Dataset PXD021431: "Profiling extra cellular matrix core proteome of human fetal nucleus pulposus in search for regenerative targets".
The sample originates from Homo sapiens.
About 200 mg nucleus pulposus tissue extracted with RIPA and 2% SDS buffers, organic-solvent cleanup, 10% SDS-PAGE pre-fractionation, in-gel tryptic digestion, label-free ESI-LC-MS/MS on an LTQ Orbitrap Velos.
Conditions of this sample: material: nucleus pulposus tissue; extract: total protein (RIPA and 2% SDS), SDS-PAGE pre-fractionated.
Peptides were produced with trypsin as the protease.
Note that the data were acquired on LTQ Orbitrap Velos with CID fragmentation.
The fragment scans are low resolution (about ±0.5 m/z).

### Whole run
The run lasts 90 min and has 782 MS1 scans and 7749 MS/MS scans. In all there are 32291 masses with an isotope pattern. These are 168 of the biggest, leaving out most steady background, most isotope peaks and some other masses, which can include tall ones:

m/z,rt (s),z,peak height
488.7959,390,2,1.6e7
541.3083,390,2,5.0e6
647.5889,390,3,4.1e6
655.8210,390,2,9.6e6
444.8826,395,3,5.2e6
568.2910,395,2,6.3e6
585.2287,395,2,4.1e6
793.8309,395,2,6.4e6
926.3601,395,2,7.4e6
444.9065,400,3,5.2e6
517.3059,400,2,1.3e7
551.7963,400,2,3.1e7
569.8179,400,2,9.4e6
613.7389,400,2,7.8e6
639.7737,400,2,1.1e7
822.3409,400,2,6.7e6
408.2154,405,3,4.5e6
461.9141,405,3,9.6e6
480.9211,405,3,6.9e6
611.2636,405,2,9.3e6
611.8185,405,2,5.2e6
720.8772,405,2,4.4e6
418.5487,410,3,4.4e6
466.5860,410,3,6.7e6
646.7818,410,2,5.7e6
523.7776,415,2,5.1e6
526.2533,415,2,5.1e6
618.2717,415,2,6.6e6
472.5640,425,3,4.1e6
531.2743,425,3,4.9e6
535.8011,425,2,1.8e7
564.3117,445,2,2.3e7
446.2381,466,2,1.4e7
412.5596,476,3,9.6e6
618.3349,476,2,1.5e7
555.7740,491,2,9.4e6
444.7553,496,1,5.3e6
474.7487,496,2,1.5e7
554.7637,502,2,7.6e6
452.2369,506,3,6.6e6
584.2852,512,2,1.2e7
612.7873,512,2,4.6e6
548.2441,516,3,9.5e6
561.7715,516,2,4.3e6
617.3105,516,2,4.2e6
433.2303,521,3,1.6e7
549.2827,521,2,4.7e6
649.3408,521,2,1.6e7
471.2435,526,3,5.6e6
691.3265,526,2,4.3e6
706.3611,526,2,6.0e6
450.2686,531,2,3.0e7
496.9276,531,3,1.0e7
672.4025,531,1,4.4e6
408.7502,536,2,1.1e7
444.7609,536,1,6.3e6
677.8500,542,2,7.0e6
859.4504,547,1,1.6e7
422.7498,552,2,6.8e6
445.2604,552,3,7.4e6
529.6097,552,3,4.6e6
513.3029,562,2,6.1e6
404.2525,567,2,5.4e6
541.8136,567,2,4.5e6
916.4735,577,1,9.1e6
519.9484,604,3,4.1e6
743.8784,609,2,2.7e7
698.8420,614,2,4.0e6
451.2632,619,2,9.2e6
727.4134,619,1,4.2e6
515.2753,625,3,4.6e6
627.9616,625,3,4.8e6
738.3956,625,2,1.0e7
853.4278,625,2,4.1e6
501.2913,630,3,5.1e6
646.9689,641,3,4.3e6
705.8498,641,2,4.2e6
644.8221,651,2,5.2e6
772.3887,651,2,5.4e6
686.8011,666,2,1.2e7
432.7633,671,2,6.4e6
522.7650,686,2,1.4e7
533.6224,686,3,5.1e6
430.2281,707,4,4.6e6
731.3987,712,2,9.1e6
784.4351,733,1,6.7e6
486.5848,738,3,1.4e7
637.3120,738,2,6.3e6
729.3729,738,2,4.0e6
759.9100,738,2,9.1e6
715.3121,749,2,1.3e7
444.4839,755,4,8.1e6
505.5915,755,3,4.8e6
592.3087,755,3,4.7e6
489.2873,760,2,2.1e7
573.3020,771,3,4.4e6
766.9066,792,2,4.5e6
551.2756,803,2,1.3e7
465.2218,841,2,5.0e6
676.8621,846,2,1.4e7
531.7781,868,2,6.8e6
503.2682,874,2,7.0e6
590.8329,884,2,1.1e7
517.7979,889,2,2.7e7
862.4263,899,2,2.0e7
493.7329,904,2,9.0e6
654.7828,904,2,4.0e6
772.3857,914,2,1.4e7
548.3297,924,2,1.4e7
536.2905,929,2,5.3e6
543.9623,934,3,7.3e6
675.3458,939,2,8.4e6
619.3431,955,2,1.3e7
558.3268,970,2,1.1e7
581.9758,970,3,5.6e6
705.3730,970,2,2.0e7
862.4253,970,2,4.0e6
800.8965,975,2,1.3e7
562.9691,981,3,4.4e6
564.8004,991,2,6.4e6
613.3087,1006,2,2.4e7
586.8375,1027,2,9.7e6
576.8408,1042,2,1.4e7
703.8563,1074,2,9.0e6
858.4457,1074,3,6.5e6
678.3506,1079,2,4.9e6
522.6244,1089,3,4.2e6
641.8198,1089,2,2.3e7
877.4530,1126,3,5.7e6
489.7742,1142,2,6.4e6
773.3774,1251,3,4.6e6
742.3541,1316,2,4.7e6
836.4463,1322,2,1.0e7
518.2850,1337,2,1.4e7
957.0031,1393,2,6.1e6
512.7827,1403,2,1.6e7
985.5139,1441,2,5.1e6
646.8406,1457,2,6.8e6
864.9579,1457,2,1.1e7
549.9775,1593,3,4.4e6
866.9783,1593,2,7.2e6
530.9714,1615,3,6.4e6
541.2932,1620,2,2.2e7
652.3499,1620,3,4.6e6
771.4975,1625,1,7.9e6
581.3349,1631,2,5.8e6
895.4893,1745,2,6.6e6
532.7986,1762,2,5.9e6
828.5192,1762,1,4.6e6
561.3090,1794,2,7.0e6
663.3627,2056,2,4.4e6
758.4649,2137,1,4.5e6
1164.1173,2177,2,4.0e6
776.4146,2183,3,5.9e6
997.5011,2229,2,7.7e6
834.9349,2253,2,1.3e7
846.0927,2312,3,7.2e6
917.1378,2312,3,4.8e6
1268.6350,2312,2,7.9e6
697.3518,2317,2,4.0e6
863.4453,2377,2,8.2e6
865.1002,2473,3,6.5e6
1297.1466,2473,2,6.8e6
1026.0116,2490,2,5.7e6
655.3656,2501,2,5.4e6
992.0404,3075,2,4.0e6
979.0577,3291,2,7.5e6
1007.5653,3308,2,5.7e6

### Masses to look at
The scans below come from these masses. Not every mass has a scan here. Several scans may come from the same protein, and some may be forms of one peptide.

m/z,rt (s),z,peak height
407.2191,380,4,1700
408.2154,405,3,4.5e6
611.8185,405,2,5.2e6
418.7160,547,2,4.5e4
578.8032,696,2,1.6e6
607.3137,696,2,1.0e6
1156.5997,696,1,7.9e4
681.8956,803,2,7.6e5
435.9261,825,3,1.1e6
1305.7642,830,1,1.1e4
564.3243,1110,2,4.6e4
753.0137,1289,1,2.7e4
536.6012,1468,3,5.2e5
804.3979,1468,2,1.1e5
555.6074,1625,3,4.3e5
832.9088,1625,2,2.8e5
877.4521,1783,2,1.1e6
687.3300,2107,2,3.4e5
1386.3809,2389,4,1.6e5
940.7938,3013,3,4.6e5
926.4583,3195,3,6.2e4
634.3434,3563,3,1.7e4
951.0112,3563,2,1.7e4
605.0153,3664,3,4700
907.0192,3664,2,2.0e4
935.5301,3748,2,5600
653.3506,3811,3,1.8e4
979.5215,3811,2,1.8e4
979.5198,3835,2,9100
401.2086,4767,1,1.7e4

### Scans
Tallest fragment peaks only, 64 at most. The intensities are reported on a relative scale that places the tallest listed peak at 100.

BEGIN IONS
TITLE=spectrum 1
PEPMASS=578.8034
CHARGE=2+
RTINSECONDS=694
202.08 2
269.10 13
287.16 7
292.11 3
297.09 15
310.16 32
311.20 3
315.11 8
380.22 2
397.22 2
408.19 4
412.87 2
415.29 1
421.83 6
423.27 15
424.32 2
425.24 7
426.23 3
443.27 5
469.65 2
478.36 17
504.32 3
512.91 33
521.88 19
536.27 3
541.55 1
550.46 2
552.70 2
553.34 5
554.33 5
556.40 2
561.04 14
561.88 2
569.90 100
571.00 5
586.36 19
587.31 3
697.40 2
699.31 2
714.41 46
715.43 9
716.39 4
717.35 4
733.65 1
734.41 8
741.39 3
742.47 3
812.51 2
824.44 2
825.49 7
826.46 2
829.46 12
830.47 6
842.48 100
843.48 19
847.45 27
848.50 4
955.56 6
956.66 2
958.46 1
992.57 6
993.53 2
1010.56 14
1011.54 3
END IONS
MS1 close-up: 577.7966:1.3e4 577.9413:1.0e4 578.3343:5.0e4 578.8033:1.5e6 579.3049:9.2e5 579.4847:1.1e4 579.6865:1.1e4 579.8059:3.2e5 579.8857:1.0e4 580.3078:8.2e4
Best match: GGSIQQYIYK
Assignment confidence: 99%
Also possible: none close
Peaks accounted for: y(2) = 310.16, y(3) = 423.27, y(4) = 586.36, y(5) = 714.41, y(6) = 842.48, y(6)(2+) = 421.83, y(7) = 955.56, y(7)(2+) = 478.36, y(8)(2+) = 521.88, y(9)(2+) = 550.46, b(3) = 202.08, b(4) = 315.11, b(5) = 443.27, b(7) = 734.41, b(8) = 847.45, b(9) = 1010.56, y(2)-H2O = 292.11, y(6)-NH3 = 825.49, y(8)-H2O(2+) = 512.91, b(4)-H2O = 297.09, b(5)-H2O = 425.24, b(6)-H2O = 553.34, b(6)-NH3 = 554.33, b(7)-NH3 = 717.35, b(8)-H2O = 829.46, b(9)-H2O = 992.57, a(4) = 287.16, precursor-H2O(2+) = 569.90, y(3) 13C = 424.32, y(4) 13C = 587.31, y(5) 13C = 715.43, y(6)-NH3 13C = 826.46, y(6) 13C = 843.48, b(8) 13C = 848.50, y(7) 13C = 956.66, b(9) 13C = 1011.54

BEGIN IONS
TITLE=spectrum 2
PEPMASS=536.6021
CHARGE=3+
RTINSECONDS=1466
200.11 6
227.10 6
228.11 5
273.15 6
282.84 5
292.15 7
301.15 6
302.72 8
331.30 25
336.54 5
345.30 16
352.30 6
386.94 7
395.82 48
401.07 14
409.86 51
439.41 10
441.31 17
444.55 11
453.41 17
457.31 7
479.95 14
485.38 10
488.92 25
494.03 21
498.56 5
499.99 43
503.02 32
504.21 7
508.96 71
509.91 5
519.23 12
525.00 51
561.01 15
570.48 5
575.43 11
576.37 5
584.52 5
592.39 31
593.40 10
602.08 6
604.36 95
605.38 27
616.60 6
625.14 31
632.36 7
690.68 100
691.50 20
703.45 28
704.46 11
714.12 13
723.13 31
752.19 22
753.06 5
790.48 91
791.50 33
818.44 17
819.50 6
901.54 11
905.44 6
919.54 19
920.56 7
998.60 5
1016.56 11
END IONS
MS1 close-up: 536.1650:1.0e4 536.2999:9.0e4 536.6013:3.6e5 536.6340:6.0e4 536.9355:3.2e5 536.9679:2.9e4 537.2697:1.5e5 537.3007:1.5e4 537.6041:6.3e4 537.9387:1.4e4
Best match: YKNWPESVYFFK
Assignment confidence: 99%
Also possible: none close
Peaks accounted for: y(3) = 441.31, y(4) = 604.36, y(4)(2+) = 302.72, y(5) = 703.45, y(5)(2+) = 352.30, y(6) = 790.48, y(6)(2+) = 395.82, y(7) = 919.54, y(8) = 1016.56, y(8)(2+) = 508.96, y(9)(2+) = 602.08, y(11)(2+) = 723.13, b(2) = 292.15, b(4) = 592.39, b(5)(2+) = 345.30, b(6) = 818.44, b(6)(2+) = 409.86, b(7) = 905.44, b(7)(2+) = 453.41, b(8)(2+) = 503.02, b(9)(2+) = 584.52, y(7)-H2O = 901.54, y(8)-H2O = 998.60, y(11)-H2O(2+) = 714.12, b(8)-H2O(2+) = 494.03, b(4) 13C = 593.40, y(4) 13C = 605.38, y(5) 13C = 704.46, y(6) 13C = 791.50, b(6) 13C = 819.50, y(7) 13C = 920.56

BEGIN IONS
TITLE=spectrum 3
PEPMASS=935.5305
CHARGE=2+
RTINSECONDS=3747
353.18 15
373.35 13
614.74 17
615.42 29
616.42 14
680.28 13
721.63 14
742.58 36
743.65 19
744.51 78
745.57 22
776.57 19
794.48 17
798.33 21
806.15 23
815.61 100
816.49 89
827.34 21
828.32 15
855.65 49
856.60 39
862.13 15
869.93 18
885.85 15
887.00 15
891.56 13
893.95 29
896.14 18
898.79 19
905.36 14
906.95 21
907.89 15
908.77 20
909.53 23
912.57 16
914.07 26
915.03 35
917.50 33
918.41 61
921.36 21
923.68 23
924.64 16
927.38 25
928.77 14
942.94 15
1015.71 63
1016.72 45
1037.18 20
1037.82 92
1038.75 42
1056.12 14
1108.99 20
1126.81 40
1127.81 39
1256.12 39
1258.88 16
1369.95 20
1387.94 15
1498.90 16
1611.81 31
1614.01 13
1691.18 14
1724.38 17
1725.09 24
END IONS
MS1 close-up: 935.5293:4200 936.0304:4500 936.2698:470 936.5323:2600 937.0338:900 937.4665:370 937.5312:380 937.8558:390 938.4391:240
Best match: (cam)-LSLLEELSLAENQLLK
Assignment confidence: 75%
Also possible: none close
Peaks accounted for: y(3) = 373.35, y(5) = 615.42, y(6) = 744.51, y(7) = 815.61, y(8) = 928.77, y(9) = 1015.71, b(6) = 742.58, b(7) = 855.65, b(10) = 1126.81, b(12) = 1369.95, b(9)-H2O = 1037.82, y(5) 13C = 616.42, b(6) 13C = 743.65, y(6) 13C = 745.57, y(9) 13C = 1016.72, b(9)-H2O 13C = 1038.75

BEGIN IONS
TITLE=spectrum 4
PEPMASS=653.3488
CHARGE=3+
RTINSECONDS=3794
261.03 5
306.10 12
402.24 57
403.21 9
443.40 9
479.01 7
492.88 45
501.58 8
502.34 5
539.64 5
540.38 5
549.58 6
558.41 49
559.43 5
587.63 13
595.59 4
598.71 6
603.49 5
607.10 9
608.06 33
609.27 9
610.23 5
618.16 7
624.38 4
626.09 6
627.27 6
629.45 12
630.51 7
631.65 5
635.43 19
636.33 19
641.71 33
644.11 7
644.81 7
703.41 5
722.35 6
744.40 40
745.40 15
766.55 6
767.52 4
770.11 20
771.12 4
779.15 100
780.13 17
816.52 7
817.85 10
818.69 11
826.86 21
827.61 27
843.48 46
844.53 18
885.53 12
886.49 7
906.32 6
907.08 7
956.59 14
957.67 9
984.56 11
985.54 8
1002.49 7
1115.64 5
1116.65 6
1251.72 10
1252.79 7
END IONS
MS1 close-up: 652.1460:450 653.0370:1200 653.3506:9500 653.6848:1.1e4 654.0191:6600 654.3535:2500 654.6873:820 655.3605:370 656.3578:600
Best match: (cam)-FTPNWLSVLVDNLPGTK
Assignment confidence: 65%
Also possible: none close
Peaks accounted for: y(4) = 402.24, y(6) = 629.45, y(7) = 744.40, y(8) = 843.48, y(9) = 956.59, y(9)(2+) = 479.01, y(15)(2+) = 826.86, b(2) = 306.10, b(5) = 703.41, b(6) = 816.52, b(8) = 1002.49, b(8)(2+) = 501.58, b(9) = 1115.64, b(9)(2+) = 558.41, b(10)(2+) = 608.06, b(12)(2+) = 722.35, b(13)(2+) = 779.15, b(14)(2+) = 827.61, b(7)-H2O = 885.53, b(8)-H2O = 984.56, b(8)-H2O(2+) = 492.88, b(13)-H2O(2+) or y(14)-NH3(2+) = 770.11, b(14)-H2O(2+) or y(15)-NH3(2+) = 818.69, y(7) 13C = 745.40, y(8) 13C = 844.53, y(9) 13C = 957.67, b(8)-H2O 13C = 985.54

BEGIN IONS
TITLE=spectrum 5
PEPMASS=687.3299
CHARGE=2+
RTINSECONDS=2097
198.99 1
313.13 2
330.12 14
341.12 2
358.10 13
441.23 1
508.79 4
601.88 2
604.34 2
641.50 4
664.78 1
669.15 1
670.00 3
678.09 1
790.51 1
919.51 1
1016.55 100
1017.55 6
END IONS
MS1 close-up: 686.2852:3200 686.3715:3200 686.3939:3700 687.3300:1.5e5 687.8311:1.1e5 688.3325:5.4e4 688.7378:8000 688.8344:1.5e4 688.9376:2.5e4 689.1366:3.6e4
Relative to scan 2, this peptide measures about 234.14 Da lighter. Recurring here: that scan's y(3), y(4), y(7), y(8), y(8)(2+) and y(9)(2+). Moved by the same mass: scan 2's b(4) to 358.10 (b(2) here).
Best match: (cam)-NWPESVYFFK
Assignment confidence: 80%
Also possible: none close
Peaks accounted for: y(3) = 441.23, y(4) = 604.34, y(7) = 919.51, y(8) = 1016.55, y(8)(2+) = 508.79, y(9)(2+) = 601.88, b(2) = 358.10, b(2)-NH3 = 341.12, a(2) = 330.12, y(8) 13C = 1017.55

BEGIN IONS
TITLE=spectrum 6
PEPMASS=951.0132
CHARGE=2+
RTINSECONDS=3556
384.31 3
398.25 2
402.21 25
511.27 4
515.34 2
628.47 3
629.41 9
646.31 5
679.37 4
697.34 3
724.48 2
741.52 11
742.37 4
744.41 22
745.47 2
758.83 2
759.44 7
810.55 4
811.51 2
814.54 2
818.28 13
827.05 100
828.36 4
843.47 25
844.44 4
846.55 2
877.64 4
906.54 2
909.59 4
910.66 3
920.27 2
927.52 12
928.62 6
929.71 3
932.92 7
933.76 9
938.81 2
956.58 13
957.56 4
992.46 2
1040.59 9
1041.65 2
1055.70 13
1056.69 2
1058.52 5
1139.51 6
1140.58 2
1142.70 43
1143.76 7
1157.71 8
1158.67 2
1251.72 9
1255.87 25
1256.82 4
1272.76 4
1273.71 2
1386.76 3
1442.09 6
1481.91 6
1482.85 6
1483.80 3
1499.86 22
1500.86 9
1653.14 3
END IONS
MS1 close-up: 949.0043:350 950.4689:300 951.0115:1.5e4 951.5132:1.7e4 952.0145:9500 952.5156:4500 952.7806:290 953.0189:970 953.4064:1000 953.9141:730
Best match: FTPNWLSVLVDNLPGTK
Assignment confidence: 99%
Also possible: none close
Peaks accounted for: y(4) = 402.21, y(5) = 515.34, y(6) = 629.41, y(7) = 744.41, y(8) = 843.47, y(9) = 956.58, y(10) = 1055.70, y(11) = 1142.70, y(12) = 1255.87, y(15)(2+) = 827.05, y(16)(2+) = 877.64, b(5) = 646.31, b(6) = 759.44, b(7) = 846.55, b(9) = 1058.52, b(10) = 1157.71, b(11) = 1272.76, b(12) = 1386.76, b(13) = 1499.86, y(4)-H2O = 384.31, b(6)-H2O = 741.52, b(7)-H2O = 828.36, b(8)-H2O = 927.52, b(9)-H2O = 1040.59, b(13)-H2O = 1481.91, b(13)-NH3 = 1482.85, y(15)-H2O(2+) or a(7) = 818.28, y(7) 13C = 745.47, y(8) 13C = 844.44, y(9) 13C = 957.56, y(10) 13C = 1056.69, y(11) 13C = 1143.76, b(10) 13C = 1158.67, y(12) 13C = 1256.82, b(11) 13C = 1273.71, b(13)-NH3 13C = 1483.80, b(13) 13C = 1500.86

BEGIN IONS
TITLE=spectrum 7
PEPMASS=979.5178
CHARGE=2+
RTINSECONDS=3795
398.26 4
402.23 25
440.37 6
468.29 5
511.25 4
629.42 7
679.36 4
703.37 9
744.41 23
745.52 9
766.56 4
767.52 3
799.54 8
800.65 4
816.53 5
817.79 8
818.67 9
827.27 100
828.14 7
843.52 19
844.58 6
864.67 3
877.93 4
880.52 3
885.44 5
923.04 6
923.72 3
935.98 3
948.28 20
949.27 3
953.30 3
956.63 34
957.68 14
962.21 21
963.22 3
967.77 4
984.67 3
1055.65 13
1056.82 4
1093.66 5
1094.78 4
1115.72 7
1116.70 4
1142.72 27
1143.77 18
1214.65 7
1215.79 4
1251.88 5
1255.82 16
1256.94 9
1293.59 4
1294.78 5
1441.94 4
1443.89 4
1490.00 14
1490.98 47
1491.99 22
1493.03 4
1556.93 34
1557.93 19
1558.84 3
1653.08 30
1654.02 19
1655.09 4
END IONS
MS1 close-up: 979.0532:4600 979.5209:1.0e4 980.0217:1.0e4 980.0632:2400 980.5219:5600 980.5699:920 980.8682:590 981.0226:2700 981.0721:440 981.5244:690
Relative to scan 6, this peptide measures about 57.01 Da heavier. Shared peaks include scan 6's y(6), y(7), y(8), y(9), y(10), y(11), y(12) and y(15)(2+). Moved by the same mass: scan 6's b(5) to 703.37, b(6) to 816.53, b(9) to 1115.72, b(10) to 1214.65, b(12) to 1443.89.
Best match: (cam)-FTPNWLSVLVDNLPGTK
Assignment confidence: 85%
Also possible: none close
Peaks accounted for: y(4) = 402.23, y(6) = 629.42, y(7) = 744.41, y(8) = 843.52, y(9) = 956.63, y(10) = 1055.65, y(11) = 1142.72, y(12) = 1255.82, y(13) = 1441.94, y(15) = 1653.08, y(15)(2+) = 827.27, b(5) = 703.37, b(6) = 816.53, b(9) = 1115.72, b(10) = 1214.65, b(12) = 1443.89, b(13) = 1556.93, b(6)-NH3 = 799.54, b(7)-H2O = 885.44, b(8)-H2O = 984.67, y(7) 13C = 745.52, b(6)-NH3 13C = 800.65, y(8) 13C = 844.58, y(9) 13C = 957.68, y(10) 13C = 1056.82, b(9) 13C = 1116.70, y(11) 13C = 1143.77, b(10) 13C = 1215.79, y(12) 13C = 1256.94, b(13) 13C = 1557.93

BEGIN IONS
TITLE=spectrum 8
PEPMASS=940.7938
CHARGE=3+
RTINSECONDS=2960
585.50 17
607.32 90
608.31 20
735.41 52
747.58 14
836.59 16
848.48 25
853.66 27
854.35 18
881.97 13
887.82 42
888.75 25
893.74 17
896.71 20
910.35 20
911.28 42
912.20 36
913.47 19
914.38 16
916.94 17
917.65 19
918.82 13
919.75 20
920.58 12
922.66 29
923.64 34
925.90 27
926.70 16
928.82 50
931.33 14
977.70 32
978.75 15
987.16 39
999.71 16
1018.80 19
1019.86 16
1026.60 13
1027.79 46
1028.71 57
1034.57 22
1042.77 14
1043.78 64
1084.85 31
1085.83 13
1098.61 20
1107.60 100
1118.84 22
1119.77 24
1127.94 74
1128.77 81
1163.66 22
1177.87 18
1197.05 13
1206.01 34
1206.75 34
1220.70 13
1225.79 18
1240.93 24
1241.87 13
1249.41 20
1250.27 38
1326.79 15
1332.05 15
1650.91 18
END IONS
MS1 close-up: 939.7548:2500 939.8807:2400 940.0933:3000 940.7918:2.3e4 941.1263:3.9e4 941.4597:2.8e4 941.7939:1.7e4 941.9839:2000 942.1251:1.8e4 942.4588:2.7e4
Best match: ASYSGVSLFSNPVQYWE(cam)IQPSTFR
Assignment confidence: 60%
Also possible: none close
Peaks accounted for: y(5) = 607.32, y(6) = 735.41, y(7) = 848.48, y(8) = 1034.57, y(9) = 1220.70, y(13)(2+) = 854.35, y(14)(2+) = 911.28, y(16)(2+) = 1028.71, y(17)(2+) = 1084.85, y(18)(2+) = 1128.77, y(20)(2+) = 1206.75, y(22)(2+) = 1332.05, b(17)(2+) = 987.16, b(18)(2+) = 1043.78, b(19)(2+) = 1107.60, b(19)-H2O(2+) = 1098.61, y(21)(2+) or b(22)(2+) = 1250.27, y(5) 13C = 608.31

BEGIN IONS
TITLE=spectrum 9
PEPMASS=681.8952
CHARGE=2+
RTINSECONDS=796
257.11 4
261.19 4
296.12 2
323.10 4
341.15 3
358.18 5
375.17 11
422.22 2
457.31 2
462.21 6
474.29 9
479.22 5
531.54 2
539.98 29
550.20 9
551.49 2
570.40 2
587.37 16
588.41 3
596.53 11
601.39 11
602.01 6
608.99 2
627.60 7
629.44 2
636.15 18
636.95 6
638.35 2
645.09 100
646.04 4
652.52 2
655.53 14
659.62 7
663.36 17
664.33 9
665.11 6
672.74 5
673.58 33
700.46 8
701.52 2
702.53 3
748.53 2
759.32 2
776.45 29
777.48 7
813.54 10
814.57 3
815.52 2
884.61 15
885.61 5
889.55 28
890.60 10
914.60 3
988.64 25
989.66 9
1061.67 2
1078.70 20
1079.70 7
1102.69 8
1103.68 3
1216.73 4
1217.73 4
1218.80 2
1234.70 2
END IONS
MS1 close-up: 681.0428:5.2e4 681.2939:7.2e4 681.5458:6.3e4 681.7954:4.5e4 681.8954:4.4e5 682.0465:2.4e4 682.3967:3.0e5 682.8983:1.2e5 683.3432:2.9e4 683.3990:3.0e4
Best match: ARIHHFIINNK
Assignment confidence: 30%
Also possible: none close
Peaks accounted for: y(2) = 261.19, y(3) = 375.17, y(5) = 601.39, y(6) = 748.53, b(3) = 341.15, b(8) = 988.64, b(9) = 1102.69, b(10) = 1216.73, y(3)-NH3 = 358.18, b(3)-H2O = 323.10, a(5) = 587.37, b(8) 13C = 989.66, b(9) 13C = 1103.68

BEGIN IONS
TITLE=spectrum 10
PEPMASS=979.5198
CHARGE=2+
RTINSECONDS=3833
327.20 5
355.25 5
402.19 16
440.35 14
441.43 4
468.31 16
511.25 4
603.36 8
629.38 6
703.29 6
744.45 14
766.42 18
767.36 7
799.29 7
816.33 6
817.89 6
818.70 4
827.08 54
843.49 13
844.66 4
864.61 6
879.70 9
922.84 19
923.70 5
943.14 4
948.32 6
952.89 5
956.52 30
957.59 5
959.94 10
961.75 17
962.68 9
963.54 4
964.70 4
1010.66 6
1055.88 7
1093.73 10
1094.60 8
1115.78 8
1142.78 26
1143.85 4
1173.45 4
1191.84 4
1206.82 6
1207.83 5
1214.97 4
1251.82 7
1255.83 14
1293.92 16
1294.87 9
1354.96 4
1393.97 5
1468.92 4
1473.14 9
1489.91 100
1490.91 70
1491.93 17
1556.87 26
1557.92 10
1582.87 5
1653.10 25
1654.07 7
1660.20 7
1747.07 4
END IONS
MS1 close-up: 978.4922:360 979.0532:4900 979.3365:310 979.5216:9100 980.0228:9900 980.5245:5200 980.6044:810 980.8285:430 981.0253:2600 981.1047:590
The same precursor as scan 7. The peaks in common include that scan's y(6), y(7), y(8), y(9), y(11), y(12), y(15) and y(15)(2+).
Best match: (cam)-FTPNWLSVLVDNLPGTK
Assignment confidence: 75%
Also possible: none close
Peaks accounted for: y(4) = 402.19, y(6) = 629.38, y(7) = 744.45, y(8) = 843.49, y(9) = 956.52, y(11) = 1142.78, y(12) = 1255.83, y(15) = 1653.10, y(15)(2+) = 827.08, b(5) = 703.29, b(6) = 816.33, b(9) = 1115.78, b(13) = 1556.87, b(6)-NH3 = 799.29, y(8) 13C = 844.66, y(9) 13C = 957.59, y(11) 13C = 1143.85, b(13) 13C = 1557.92

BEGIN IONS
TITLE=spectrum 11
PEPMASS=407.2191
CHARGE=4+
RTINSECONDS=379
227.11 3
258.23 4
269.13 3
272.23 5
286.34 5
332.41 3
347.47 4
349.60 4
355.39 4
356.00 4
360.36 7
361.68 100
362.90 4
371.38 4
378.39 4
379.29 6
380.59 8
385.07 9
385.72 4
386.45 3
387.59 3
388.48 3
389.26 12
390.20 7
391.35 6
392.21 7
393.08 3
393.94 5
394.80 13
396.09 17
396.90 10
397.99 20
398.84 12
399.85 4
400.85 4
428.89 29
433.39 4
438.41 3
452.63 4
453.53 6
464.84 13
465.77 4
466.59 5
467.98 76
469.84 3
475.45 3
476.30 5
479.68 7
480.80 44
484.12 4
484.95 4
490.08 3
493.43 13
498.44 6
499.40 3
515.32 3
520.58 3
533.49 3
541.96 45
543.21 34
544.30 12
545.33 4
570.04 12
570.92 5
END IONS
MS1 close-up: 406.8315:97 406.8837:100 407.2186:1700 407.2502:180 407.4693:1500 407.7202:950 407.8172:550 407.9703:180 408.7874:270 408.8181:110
Best match: (cam)-TLRDLLREQHC(cam)K
Assignment confidence: 65%
Also possible: TLRDLLREQH(cam)C(cam)K, 10%; TLRD(cam)LLREQHC(cam)K, 5%
Fragments explained for the first candidate: b(4) = 543.21, b(6)(2+) = 385.07, b(4) 13C = 544.30

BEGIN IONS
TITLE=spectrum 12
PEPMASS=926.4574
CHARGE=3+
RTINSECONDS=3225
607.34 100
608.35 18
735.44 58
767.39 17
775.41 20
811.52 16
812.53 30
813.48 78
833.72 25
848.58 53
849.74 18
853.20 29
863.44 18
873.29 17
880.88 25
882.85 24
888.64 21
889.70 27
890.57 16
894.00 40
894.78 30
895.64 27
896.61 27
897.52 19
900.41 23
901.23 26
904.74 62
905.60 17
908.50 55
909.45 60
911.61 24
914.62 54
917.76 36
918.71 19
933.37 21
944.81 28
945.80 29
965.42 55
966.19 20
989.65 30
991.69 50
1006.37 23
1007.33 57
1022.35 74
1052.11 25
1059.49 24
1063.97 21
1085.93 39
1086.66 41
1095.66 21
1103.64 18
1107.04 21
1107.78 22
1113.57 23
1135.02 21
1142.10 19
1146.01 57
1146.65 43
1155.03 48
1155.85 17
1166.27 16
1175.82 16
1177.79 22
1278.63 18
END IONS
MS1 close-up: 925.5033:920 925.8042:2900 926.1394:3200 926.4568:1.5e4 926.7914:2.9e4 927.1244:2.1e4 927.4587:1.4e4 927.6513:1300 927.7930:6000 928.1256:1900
Best match: ASYSGVSLFSNPVQYWE(me)IQPSTFR
Assignment confidence: 40%
Also possible: none close
Peaks accounted for: y(5) = 607.34, y(6) = 735.44, y(7) = 848.58, y(8) = 991.69, y(9) = 1177.79, y(16)(2+) = 1007.33, y(17)(2+) = 1063.97, y(18)(2+) = 1107.04, b(11) = 1113.57, b(16)(2+) = 894.00, b(17)(2+) = 965.42, b(18)(2+) = 1022.35, b(19)(2+) = 1085.93, b(11)-H2O = 1095.66, y(5) 13C = 608.35, y(7) 13C = 849.74

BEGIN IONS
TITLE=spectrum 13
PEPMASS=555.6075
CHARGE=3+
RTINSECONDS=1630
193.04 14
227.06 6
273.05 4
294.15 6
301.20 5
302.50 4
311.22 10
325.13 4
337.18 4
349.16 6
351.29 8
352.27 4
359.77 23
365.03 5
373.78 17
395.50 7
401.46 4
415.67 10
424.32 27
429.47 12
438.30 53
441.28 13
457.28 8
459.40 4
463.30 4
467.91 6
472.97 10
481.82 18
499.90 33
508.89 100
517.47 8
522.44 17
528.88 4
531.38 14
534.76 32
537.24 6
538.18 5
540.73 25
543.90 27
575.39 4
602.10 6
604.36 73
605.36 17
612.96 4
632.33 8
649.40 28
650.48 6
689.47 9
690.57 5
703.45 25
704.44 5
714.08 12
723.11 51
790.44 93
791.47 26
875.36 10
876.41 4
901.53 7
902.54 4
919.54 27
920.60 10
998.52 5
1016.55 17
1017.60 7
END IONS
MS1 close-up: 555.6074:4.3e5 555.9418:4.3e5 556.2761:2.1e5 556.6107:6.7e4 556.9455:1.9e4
Relative to scan 2, the neutral mass is about 57.02 Da heavier. Shared peaks include that scan's y(3), y(4), y(5), y(6), y(7), y(8), y(8)(2+) and y(11)(2+). Moved by the same mass, divided by the ion's charge: scan 2's b(2) to 349.16, b(4) to 649.40, b(5)(2+) to 373.78, b(6) to 875.36, b(6)(2+) to 438.30.
Best match: (cam)-YKNWPESVYFFK
Assignment confidence: 85%
Also possible: none close
Peaks accounted for: y(2) = 294.15, y(3) = 441.28, y(4) = 604.36, y(5) = 703.45, y(6) = 790.44, y(7) = 919.54, y(8) = 1016.55, y(8)(2+) = 508.89, y(11)(2+) = 723.11, b(2) = 349.16, b(3) = 463.30, b(4) = 649.40, b(5)(2+) = 373.78, b(6) = 875.36, b(6)(2+) = 438.30, b(7)(2+) = 481.82, b(8)(2+) = 531.38, b(9)(2+) = 612.96, y(3)-NH3 = 424.32, y(7)-H2O = 901.53, y(8)-H2O = 998.52, y(8)-H2O(2+) = 499.90, y(11)-H2O(2+) = 714.08, b(4)-NH3 = 632.33, b(6)-H2O(2+) = 429.47, b(7)-H2O(2+) = 472.97, b(8)-H2O(2+) = 522.44, a(1) = 193.04, y(4) 13C = 605.36, b(4) 13C = 650.48, y(5) 13C = 704.44, y(6) 13C = 791.47, b(6) 13C = 876.41, y(7)-H2O 13C = 902.54, y(7) 13C = 920.60, y(8) 13C = 1017.60

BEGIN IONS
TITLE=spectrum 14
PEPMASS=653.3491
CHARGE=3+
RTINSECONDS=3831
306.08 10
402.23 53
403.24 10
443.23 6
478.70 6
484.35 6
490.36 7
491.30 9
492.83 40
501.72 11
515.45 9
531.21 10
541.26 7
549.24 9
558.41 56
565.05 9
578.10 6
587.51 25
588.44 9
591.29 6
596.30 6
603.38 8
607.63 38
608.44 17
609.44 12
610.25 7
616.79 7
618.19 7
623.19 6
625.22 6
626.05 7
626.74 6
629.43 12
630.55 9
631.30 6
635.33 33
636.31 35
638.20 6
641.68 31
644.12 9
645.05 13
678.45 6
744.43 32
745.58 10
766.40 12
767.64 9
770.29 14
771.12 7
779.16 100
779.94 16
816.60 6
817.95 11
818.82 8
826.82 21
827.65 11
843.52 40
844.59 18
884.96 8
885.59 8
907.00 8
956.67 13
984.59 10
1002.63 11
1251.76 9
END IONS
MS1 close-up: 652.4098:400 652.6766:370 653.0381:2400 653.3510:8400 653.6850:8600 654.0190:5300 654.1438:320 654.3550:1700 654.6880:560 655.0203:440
The same neutral mass as scan 7, at another charge. Shared peaks include scan 7's b(6), y(4), y(6), y(7), y(8) and y(9).
Best match: (cam)-FTPNWLSVLVDNLPGTK
Assignment confidence: 65%
Also possible: none close
Peaks accounted for: y(4) = 402.23, y(5) = 515.45, y(6) = 629.43, y(7) = 744.43, y(8) = 843.52, y(9) = 956.67, y(9)(2+) = 478.70, b(2) = 306.08, b(6) = 816.60, b(8) = 1002.63, b(8)(2+) = 501.72, b(9)(2+) = 558.41, b(10)(2+) = 607.63, b(13)(2+) = 779.16, b(8)-H2O = 984.59, b(8)-H2O(2+) = 492.83, y(7) 13C = 745.58, y(8) 13C = 844.59

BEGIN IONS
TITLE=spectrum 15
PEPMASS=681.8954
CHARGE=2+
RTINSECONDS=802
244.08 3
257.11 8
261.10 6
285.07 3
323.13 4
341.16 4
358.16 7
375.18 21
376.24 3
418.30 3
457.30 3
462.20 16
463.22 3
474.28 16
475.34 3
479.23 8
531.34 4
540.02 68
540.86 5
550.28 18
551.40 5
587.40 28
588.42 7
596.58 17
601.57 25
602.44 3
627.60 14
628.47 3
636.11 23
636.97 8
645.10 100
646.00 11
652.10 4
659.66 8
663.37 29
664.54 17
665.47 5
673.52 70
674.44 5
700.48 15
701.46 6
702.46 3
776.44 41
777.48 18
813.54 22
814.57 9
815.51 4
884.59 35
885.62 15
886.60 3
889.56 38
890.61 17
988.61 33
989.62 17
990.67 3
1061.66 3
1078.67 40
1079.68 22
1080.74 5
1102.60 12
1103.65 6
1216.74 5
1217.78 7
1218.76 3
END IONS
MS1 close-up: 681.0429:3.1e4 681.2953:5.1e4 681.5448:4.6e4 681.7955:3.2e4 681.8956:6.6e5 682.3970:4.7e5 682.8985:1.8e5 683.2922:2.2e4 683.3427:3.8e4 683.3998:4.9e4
Best match: no confident match

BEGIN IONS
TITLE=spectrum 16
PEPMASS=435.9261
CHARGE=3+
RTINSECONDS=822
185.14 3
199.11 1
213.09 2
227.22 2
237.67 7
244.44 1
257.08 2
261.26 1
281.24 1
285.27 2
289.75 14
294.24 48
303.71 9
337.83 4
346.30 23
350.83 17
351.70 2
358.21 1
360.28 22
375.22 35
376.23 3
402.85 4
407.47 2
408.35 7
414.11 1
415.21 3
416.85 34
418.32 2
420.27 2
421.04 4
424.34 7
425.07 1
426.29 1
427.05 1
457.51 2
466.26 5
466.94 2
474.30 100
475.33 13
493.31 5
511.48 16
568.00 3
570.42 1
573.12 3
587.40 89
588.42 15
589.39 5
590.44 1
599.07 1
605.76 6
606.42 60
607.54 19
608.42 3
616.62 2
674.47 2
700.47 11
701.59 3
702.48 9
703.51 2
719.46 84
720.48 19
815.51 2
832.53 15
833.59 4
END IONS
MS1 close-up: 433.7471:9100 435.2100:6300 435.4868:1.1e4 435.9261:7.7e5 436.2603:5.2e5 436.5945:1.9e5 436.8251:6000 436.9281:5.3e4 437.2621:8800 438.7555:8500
Best match: KYLNSILNGKR
Assignment confidence: 99%
Also possible: none close
Peaks accounted for: y(3) = 360.28, y(4) = 474.30, y(4)(2+) = 237.67, y(5) = 587.40, y(5)(2+) = 294.24, y(6) = 700.47, y(6)(2+) = 350.83, b(5) = 606.42, b(5)(2+) = 303.71, b(6) = 719.46, b(7) = 832.53, b(7)(2+) = 416.85, b(7)-NH3 = 815.51, y(4) 13C = 475.33, y(5) 13C = 588.42, b(5) 13C = 607.54, y(6) 13C = 701.59, b(6) 13C = 720.48, b(7) 13C = 833.59

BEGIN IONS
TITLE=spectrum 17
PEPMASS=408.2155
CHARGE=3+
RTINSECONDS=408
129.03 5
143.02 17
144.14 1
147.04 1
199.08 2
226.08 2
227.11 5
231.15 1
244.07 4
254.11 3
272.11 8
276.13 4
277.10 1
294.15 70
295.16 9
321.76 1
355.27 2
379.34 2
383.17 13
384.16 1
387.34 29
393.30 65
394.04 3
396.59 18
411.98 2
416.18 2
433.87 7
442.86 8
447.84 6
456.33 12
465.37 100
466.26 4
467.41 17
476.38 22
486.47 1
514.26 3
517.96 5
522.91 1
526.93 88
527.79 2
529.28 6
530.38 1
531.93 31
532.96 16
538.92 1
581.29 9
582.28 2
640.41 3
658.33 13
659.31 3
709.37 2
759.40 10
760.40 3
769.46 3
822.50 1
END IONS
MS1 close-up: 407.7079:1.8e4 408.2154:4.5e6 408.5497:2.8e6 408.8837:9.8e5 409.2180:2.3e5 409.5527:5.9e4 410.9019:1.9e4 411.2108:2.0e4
Best match: (cam)-ITEIKDGDFK
Assignment confidence: 85%
Also possible: none close
Peaks accounted for: y(2) = 294.15, y(5) = 581.29, y(6) = 709.37, y(6)(2+) = 355.27, y(8)(2+) = 476.38, y(9)(2+) = 526.93, b(2) = 272.11, b(4) = 514.26, b(6)(2+) = 379.34, b(8)(2+) = 465.37, y(1)-H2O = 129.03, y(2)-H2O = 276.13, y(8)-H2O(2+) = 467.41, b(2)-H2O = 254.11, b(3)-H2O = 383.17, b(8)-H2O(2+) = 456.33, a(1) = 143.02, a(2) = 244.07, b(3)-H2O 13C = 384.16, y(5) 13C = 582.28

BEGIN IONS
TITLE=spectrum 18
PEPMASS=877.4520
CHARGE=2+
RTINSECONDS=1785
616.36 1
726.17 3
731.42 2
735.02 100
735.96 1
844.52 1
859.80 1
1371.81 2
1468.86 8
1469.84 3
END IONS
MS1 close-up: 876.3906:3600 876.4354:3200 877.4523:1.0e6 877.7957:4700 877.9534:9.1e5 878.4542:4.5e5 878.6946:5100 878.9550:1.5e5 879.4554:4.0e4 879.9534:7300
Best match: (cam)-DLPPDTTLLDLQNNK
Assignment confidence: 35%
Also possible: none close
Peaks accounted for: y(5) = 616.36, y(6) = 731.42, y(7) = 844.52, y(12) = 1371.81, y(13) = 1468.86, y(13)(2+) = 735.02, y(13)-H2O(2+) = 726.17, y(13) 13C = 1469.84

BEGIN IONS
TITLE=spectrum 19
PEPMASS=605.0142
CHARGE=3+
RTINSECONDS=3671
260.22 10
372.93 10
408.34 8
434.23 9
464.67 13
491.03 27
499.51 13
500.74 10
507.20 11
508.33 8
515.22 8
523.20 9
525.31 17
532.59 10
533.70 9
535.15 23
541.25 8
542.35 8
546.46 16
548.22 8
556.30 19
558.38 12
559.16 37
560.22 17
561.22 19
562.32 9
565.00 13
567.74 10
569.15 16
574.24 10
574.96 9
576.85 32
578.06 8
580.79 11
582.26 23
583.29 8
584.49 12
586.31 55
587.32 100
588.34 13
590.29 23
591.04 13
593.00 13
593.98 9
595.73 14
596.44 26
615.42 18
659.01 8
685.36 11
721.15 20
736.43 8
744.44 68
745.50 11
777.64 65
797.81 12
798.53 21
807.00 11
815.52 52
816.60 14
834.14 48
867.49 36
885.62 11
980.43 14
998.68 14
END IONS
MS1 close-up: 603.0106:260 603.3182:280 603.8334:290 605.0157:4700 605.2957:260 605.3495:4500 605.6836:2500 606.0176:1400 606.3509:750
Best match: LSLLEELSLAENQLLK
Assignment confidence: 99%
Also possible: none close
Peaks accounted for: y(2) = 260.22, y(5) = 615.42, y(6) = 744.44, y(6)(2+) = 372.93, y(7) = 815.52, y(10)(2+) = 565.00, y(14)(2+) = 807.00, b(5) = 556.30, b(6) = 685.36, b(7) = 798.53, b(8) = 885.62, b(9) = 998.68, b(13)(2+) = 721.15, b(14)(2+) = 777.64, b(15)(2+) = 834.14, b(8)-H2O = 867.49, b(11)-H2O(2+) = 591.04, y(6) 13C = 745.50, y(7) 13C = 816.60

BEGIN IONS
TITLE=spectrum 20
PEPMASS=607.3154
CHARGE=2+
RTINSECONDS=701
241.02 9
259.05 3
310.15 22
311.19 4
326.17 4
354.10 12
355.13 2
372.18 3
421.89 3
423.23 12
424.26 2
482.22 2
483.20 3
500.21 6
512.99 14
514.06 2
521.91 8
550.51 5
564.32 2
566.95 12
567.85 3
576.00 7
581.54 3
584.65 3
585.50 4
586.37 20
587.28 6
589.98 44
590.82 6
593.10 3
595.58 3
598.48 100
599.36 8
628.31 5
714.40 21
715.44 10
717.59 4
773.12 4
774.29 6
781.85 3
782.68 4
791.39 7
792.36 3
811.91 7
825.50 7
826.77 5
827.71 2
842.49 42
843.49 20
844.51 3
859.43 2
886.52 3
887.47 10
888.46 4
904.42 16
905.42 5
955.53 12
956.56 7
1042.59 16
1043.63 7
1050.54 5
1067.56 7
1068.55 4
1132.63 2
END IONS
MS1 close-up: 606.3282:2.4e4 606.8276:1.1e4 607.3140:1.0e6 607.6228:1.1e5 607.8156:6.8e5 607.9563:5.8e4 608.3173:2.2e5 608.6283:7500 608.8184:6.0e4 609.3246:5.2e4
Against scan 1, this peptide measures about 57.02 Da heavier. Recurring here: that scan's y(2), y(3), y(4), y(5), y(6), y(7) and y(8)(2+). Shifted by that mass: scan 1's b(3) to 259.05, b(4) to 372.18, b(5) to 500.21, b(7) to 791.39, b(8) to 904.42.
Best match: (cam)-GGSIQQYIYK
Assignment confidence: 60%
Also possible: none close
Peaks accounted for: y(2) = 310.15, y(3) = 423.23, y(4) = 586.37, y(5) = 714.40, y(6) = 842.49, y(7) = 955.53, y(8) = 1042.59, y(8)(2+) = 521.91, b(3) = 259.05, b(4) = 372.18, b(5) = 500.21, b(6) = 628.31, b(7) = 791.39, b(8) = 904.42, b(9) = 1067.56, y(6)-NH3 = 825.50, y(8)-H2O(2+) = 512.99, b(3)-H2O = 241.02, b(4)-H2O = 354.10, b(5)-H2O = 482.22, b(5)-NH3 = 483.20, b(7)-NH3 = 774.29, b(8)-H2O = 886.52, b(8)-NH3 = 887.47, b(9)-NH3 = 1050.54, precursor-H2O(2+) = 598.48, y(3) 13C = 424.26, y(4) 13C = 587.28, y(5) 13C = 715.44, b(7) 13C = 792.36, y(6) 13C = 843.49, b(8)-NH3 13C = 888.46, b(8) 13C = 905.42, y(7) 13C = 956.56, y(8) 13C = 1043.63, b(9) 13C = 1068.55

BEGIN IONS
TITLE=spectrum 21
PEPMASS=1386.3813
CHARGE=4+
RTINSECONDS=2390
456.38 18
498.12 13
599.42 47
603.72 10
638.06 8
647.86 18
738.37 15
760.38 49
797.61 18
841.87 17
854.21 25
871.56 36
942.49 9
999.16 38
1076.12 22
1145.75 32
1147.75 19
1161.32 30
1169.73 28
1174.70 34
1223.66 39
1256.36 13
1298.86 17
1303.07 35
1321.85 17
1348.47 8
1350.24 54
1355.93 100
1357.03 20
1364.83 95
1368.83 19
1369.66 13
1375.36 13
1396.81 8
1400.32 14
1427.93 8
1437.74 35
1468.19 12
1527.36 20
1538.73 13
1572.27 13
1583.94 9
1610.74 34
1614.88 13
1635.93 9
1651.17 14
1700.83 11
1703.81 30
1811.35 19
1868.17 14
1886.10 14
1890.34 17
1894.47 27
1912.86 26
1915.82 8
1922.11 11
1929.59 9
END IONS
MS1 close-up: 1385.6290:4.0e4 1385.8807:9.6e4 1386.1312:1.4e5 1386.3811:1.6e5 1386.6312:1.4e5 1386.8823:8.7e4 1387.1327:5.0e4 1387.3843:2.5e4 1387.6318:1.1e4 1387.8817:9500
Best match: none found

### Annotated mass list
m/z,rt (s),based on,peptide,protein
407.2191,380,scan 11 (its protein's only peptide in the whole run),(cam)-TLRDLLREQHC(cam)K (uncertain),"ODF2, if the peptide is right (rests on one peptide)"
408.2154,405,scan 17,(cam)-ITEIKDGDFK,DCN
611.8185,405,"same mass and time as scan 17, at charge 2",(cam)-ITEIKDGDFK,DCN
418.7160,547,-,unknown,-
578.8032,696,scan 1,GGSIQQYIYK,PRG4
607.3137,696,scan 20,(cam)-GGSIQQYIYK (uncertain),"PRG4, if the peptide is right"
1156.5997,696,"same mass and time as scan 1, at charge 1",GGSIQQYIYK,PRG4
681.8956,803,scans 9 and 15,ARIHHFIINNK (only a guess),-
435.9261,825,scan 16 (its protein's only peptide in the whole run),KYLNSILNGKR,VIP (rests on one peptide)
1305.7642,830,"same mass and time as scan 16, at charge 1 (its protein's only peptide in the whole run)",KYLNSILNGKR,VIP (rests on one peptide)
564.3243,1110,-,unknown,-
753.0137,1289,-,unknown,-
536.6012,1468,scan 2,YKNWPESVYFFK,PRG4
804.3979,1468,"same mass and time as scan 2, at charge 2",YKNWPESVYFFK,PRG4
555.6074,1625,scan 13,(cam)-YKNWPESVYFFK,PRG4
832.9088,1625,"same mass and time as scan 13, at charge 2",(cam)-YKNWPESVYFFK,PRG4
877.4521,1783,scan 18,(cam)-DLPPDTTLLDLQNNK (only a guess),"DCN, if the peptide is right"
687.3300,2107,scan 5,(cam)-NWPESVYFFK (uncertain),"PRG4, if the peptide is right"
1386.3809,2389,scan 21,unknown,-
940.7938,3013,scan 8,ASYSGVSLFSNPVQYWE(cam)IQPSTFR (uncertain),"DCN, if the peptide is right"
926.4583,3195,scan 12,ASYSGVSLFSNPVQYWE(me)IQPSTFR (only a guess),"DCN, if the peptide is right"
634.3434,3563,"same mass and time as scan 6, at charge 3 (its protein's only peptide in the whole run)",FTPNWLSVLVDNLPGTK,TNFRSF11B (rests on one peptide)
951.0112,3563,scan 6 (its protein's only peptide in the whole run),FTPNWLSVLVDNLPGTK,TNFRSF11B (rests on one peptide)
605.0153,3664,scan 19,LSLLEELSLAENQLLK,OGN
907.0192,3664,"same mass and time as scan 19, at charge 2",LSLLEELSLAENQLLK,OGN
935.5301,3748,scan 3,(cam)-LSLLEELSLAENQLLK (uncertain),"OGN, if the peptide is right"
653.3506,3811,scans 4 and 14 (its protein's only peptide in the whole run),(cam)-FTPNWLSVLVDNLPGTK (uncertain),"TNFRSF11B, if the peptide is right (rests on one peptide)"
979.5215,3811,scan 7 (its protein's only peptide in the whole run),(cam)-FTPNWLSVLVDNLPGTK,TNFRSF11B (rests on one peptide)
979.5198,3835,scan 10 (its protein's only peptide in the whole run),(cam)-FTPNWLSVLVDNLPGTK (uncertain),"TNFRSF11B, if the peptide is right (rests on one peptide)"
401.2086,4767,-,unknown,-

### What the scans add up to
- Scans 1, 2 and 13: 2 peptides of Proteoglycan 4 (PRG4, Q92954). These scans cover residues 1252-1263 and 1265-1274 of its 1404 residues. Scans 5 and 20 may belong here too.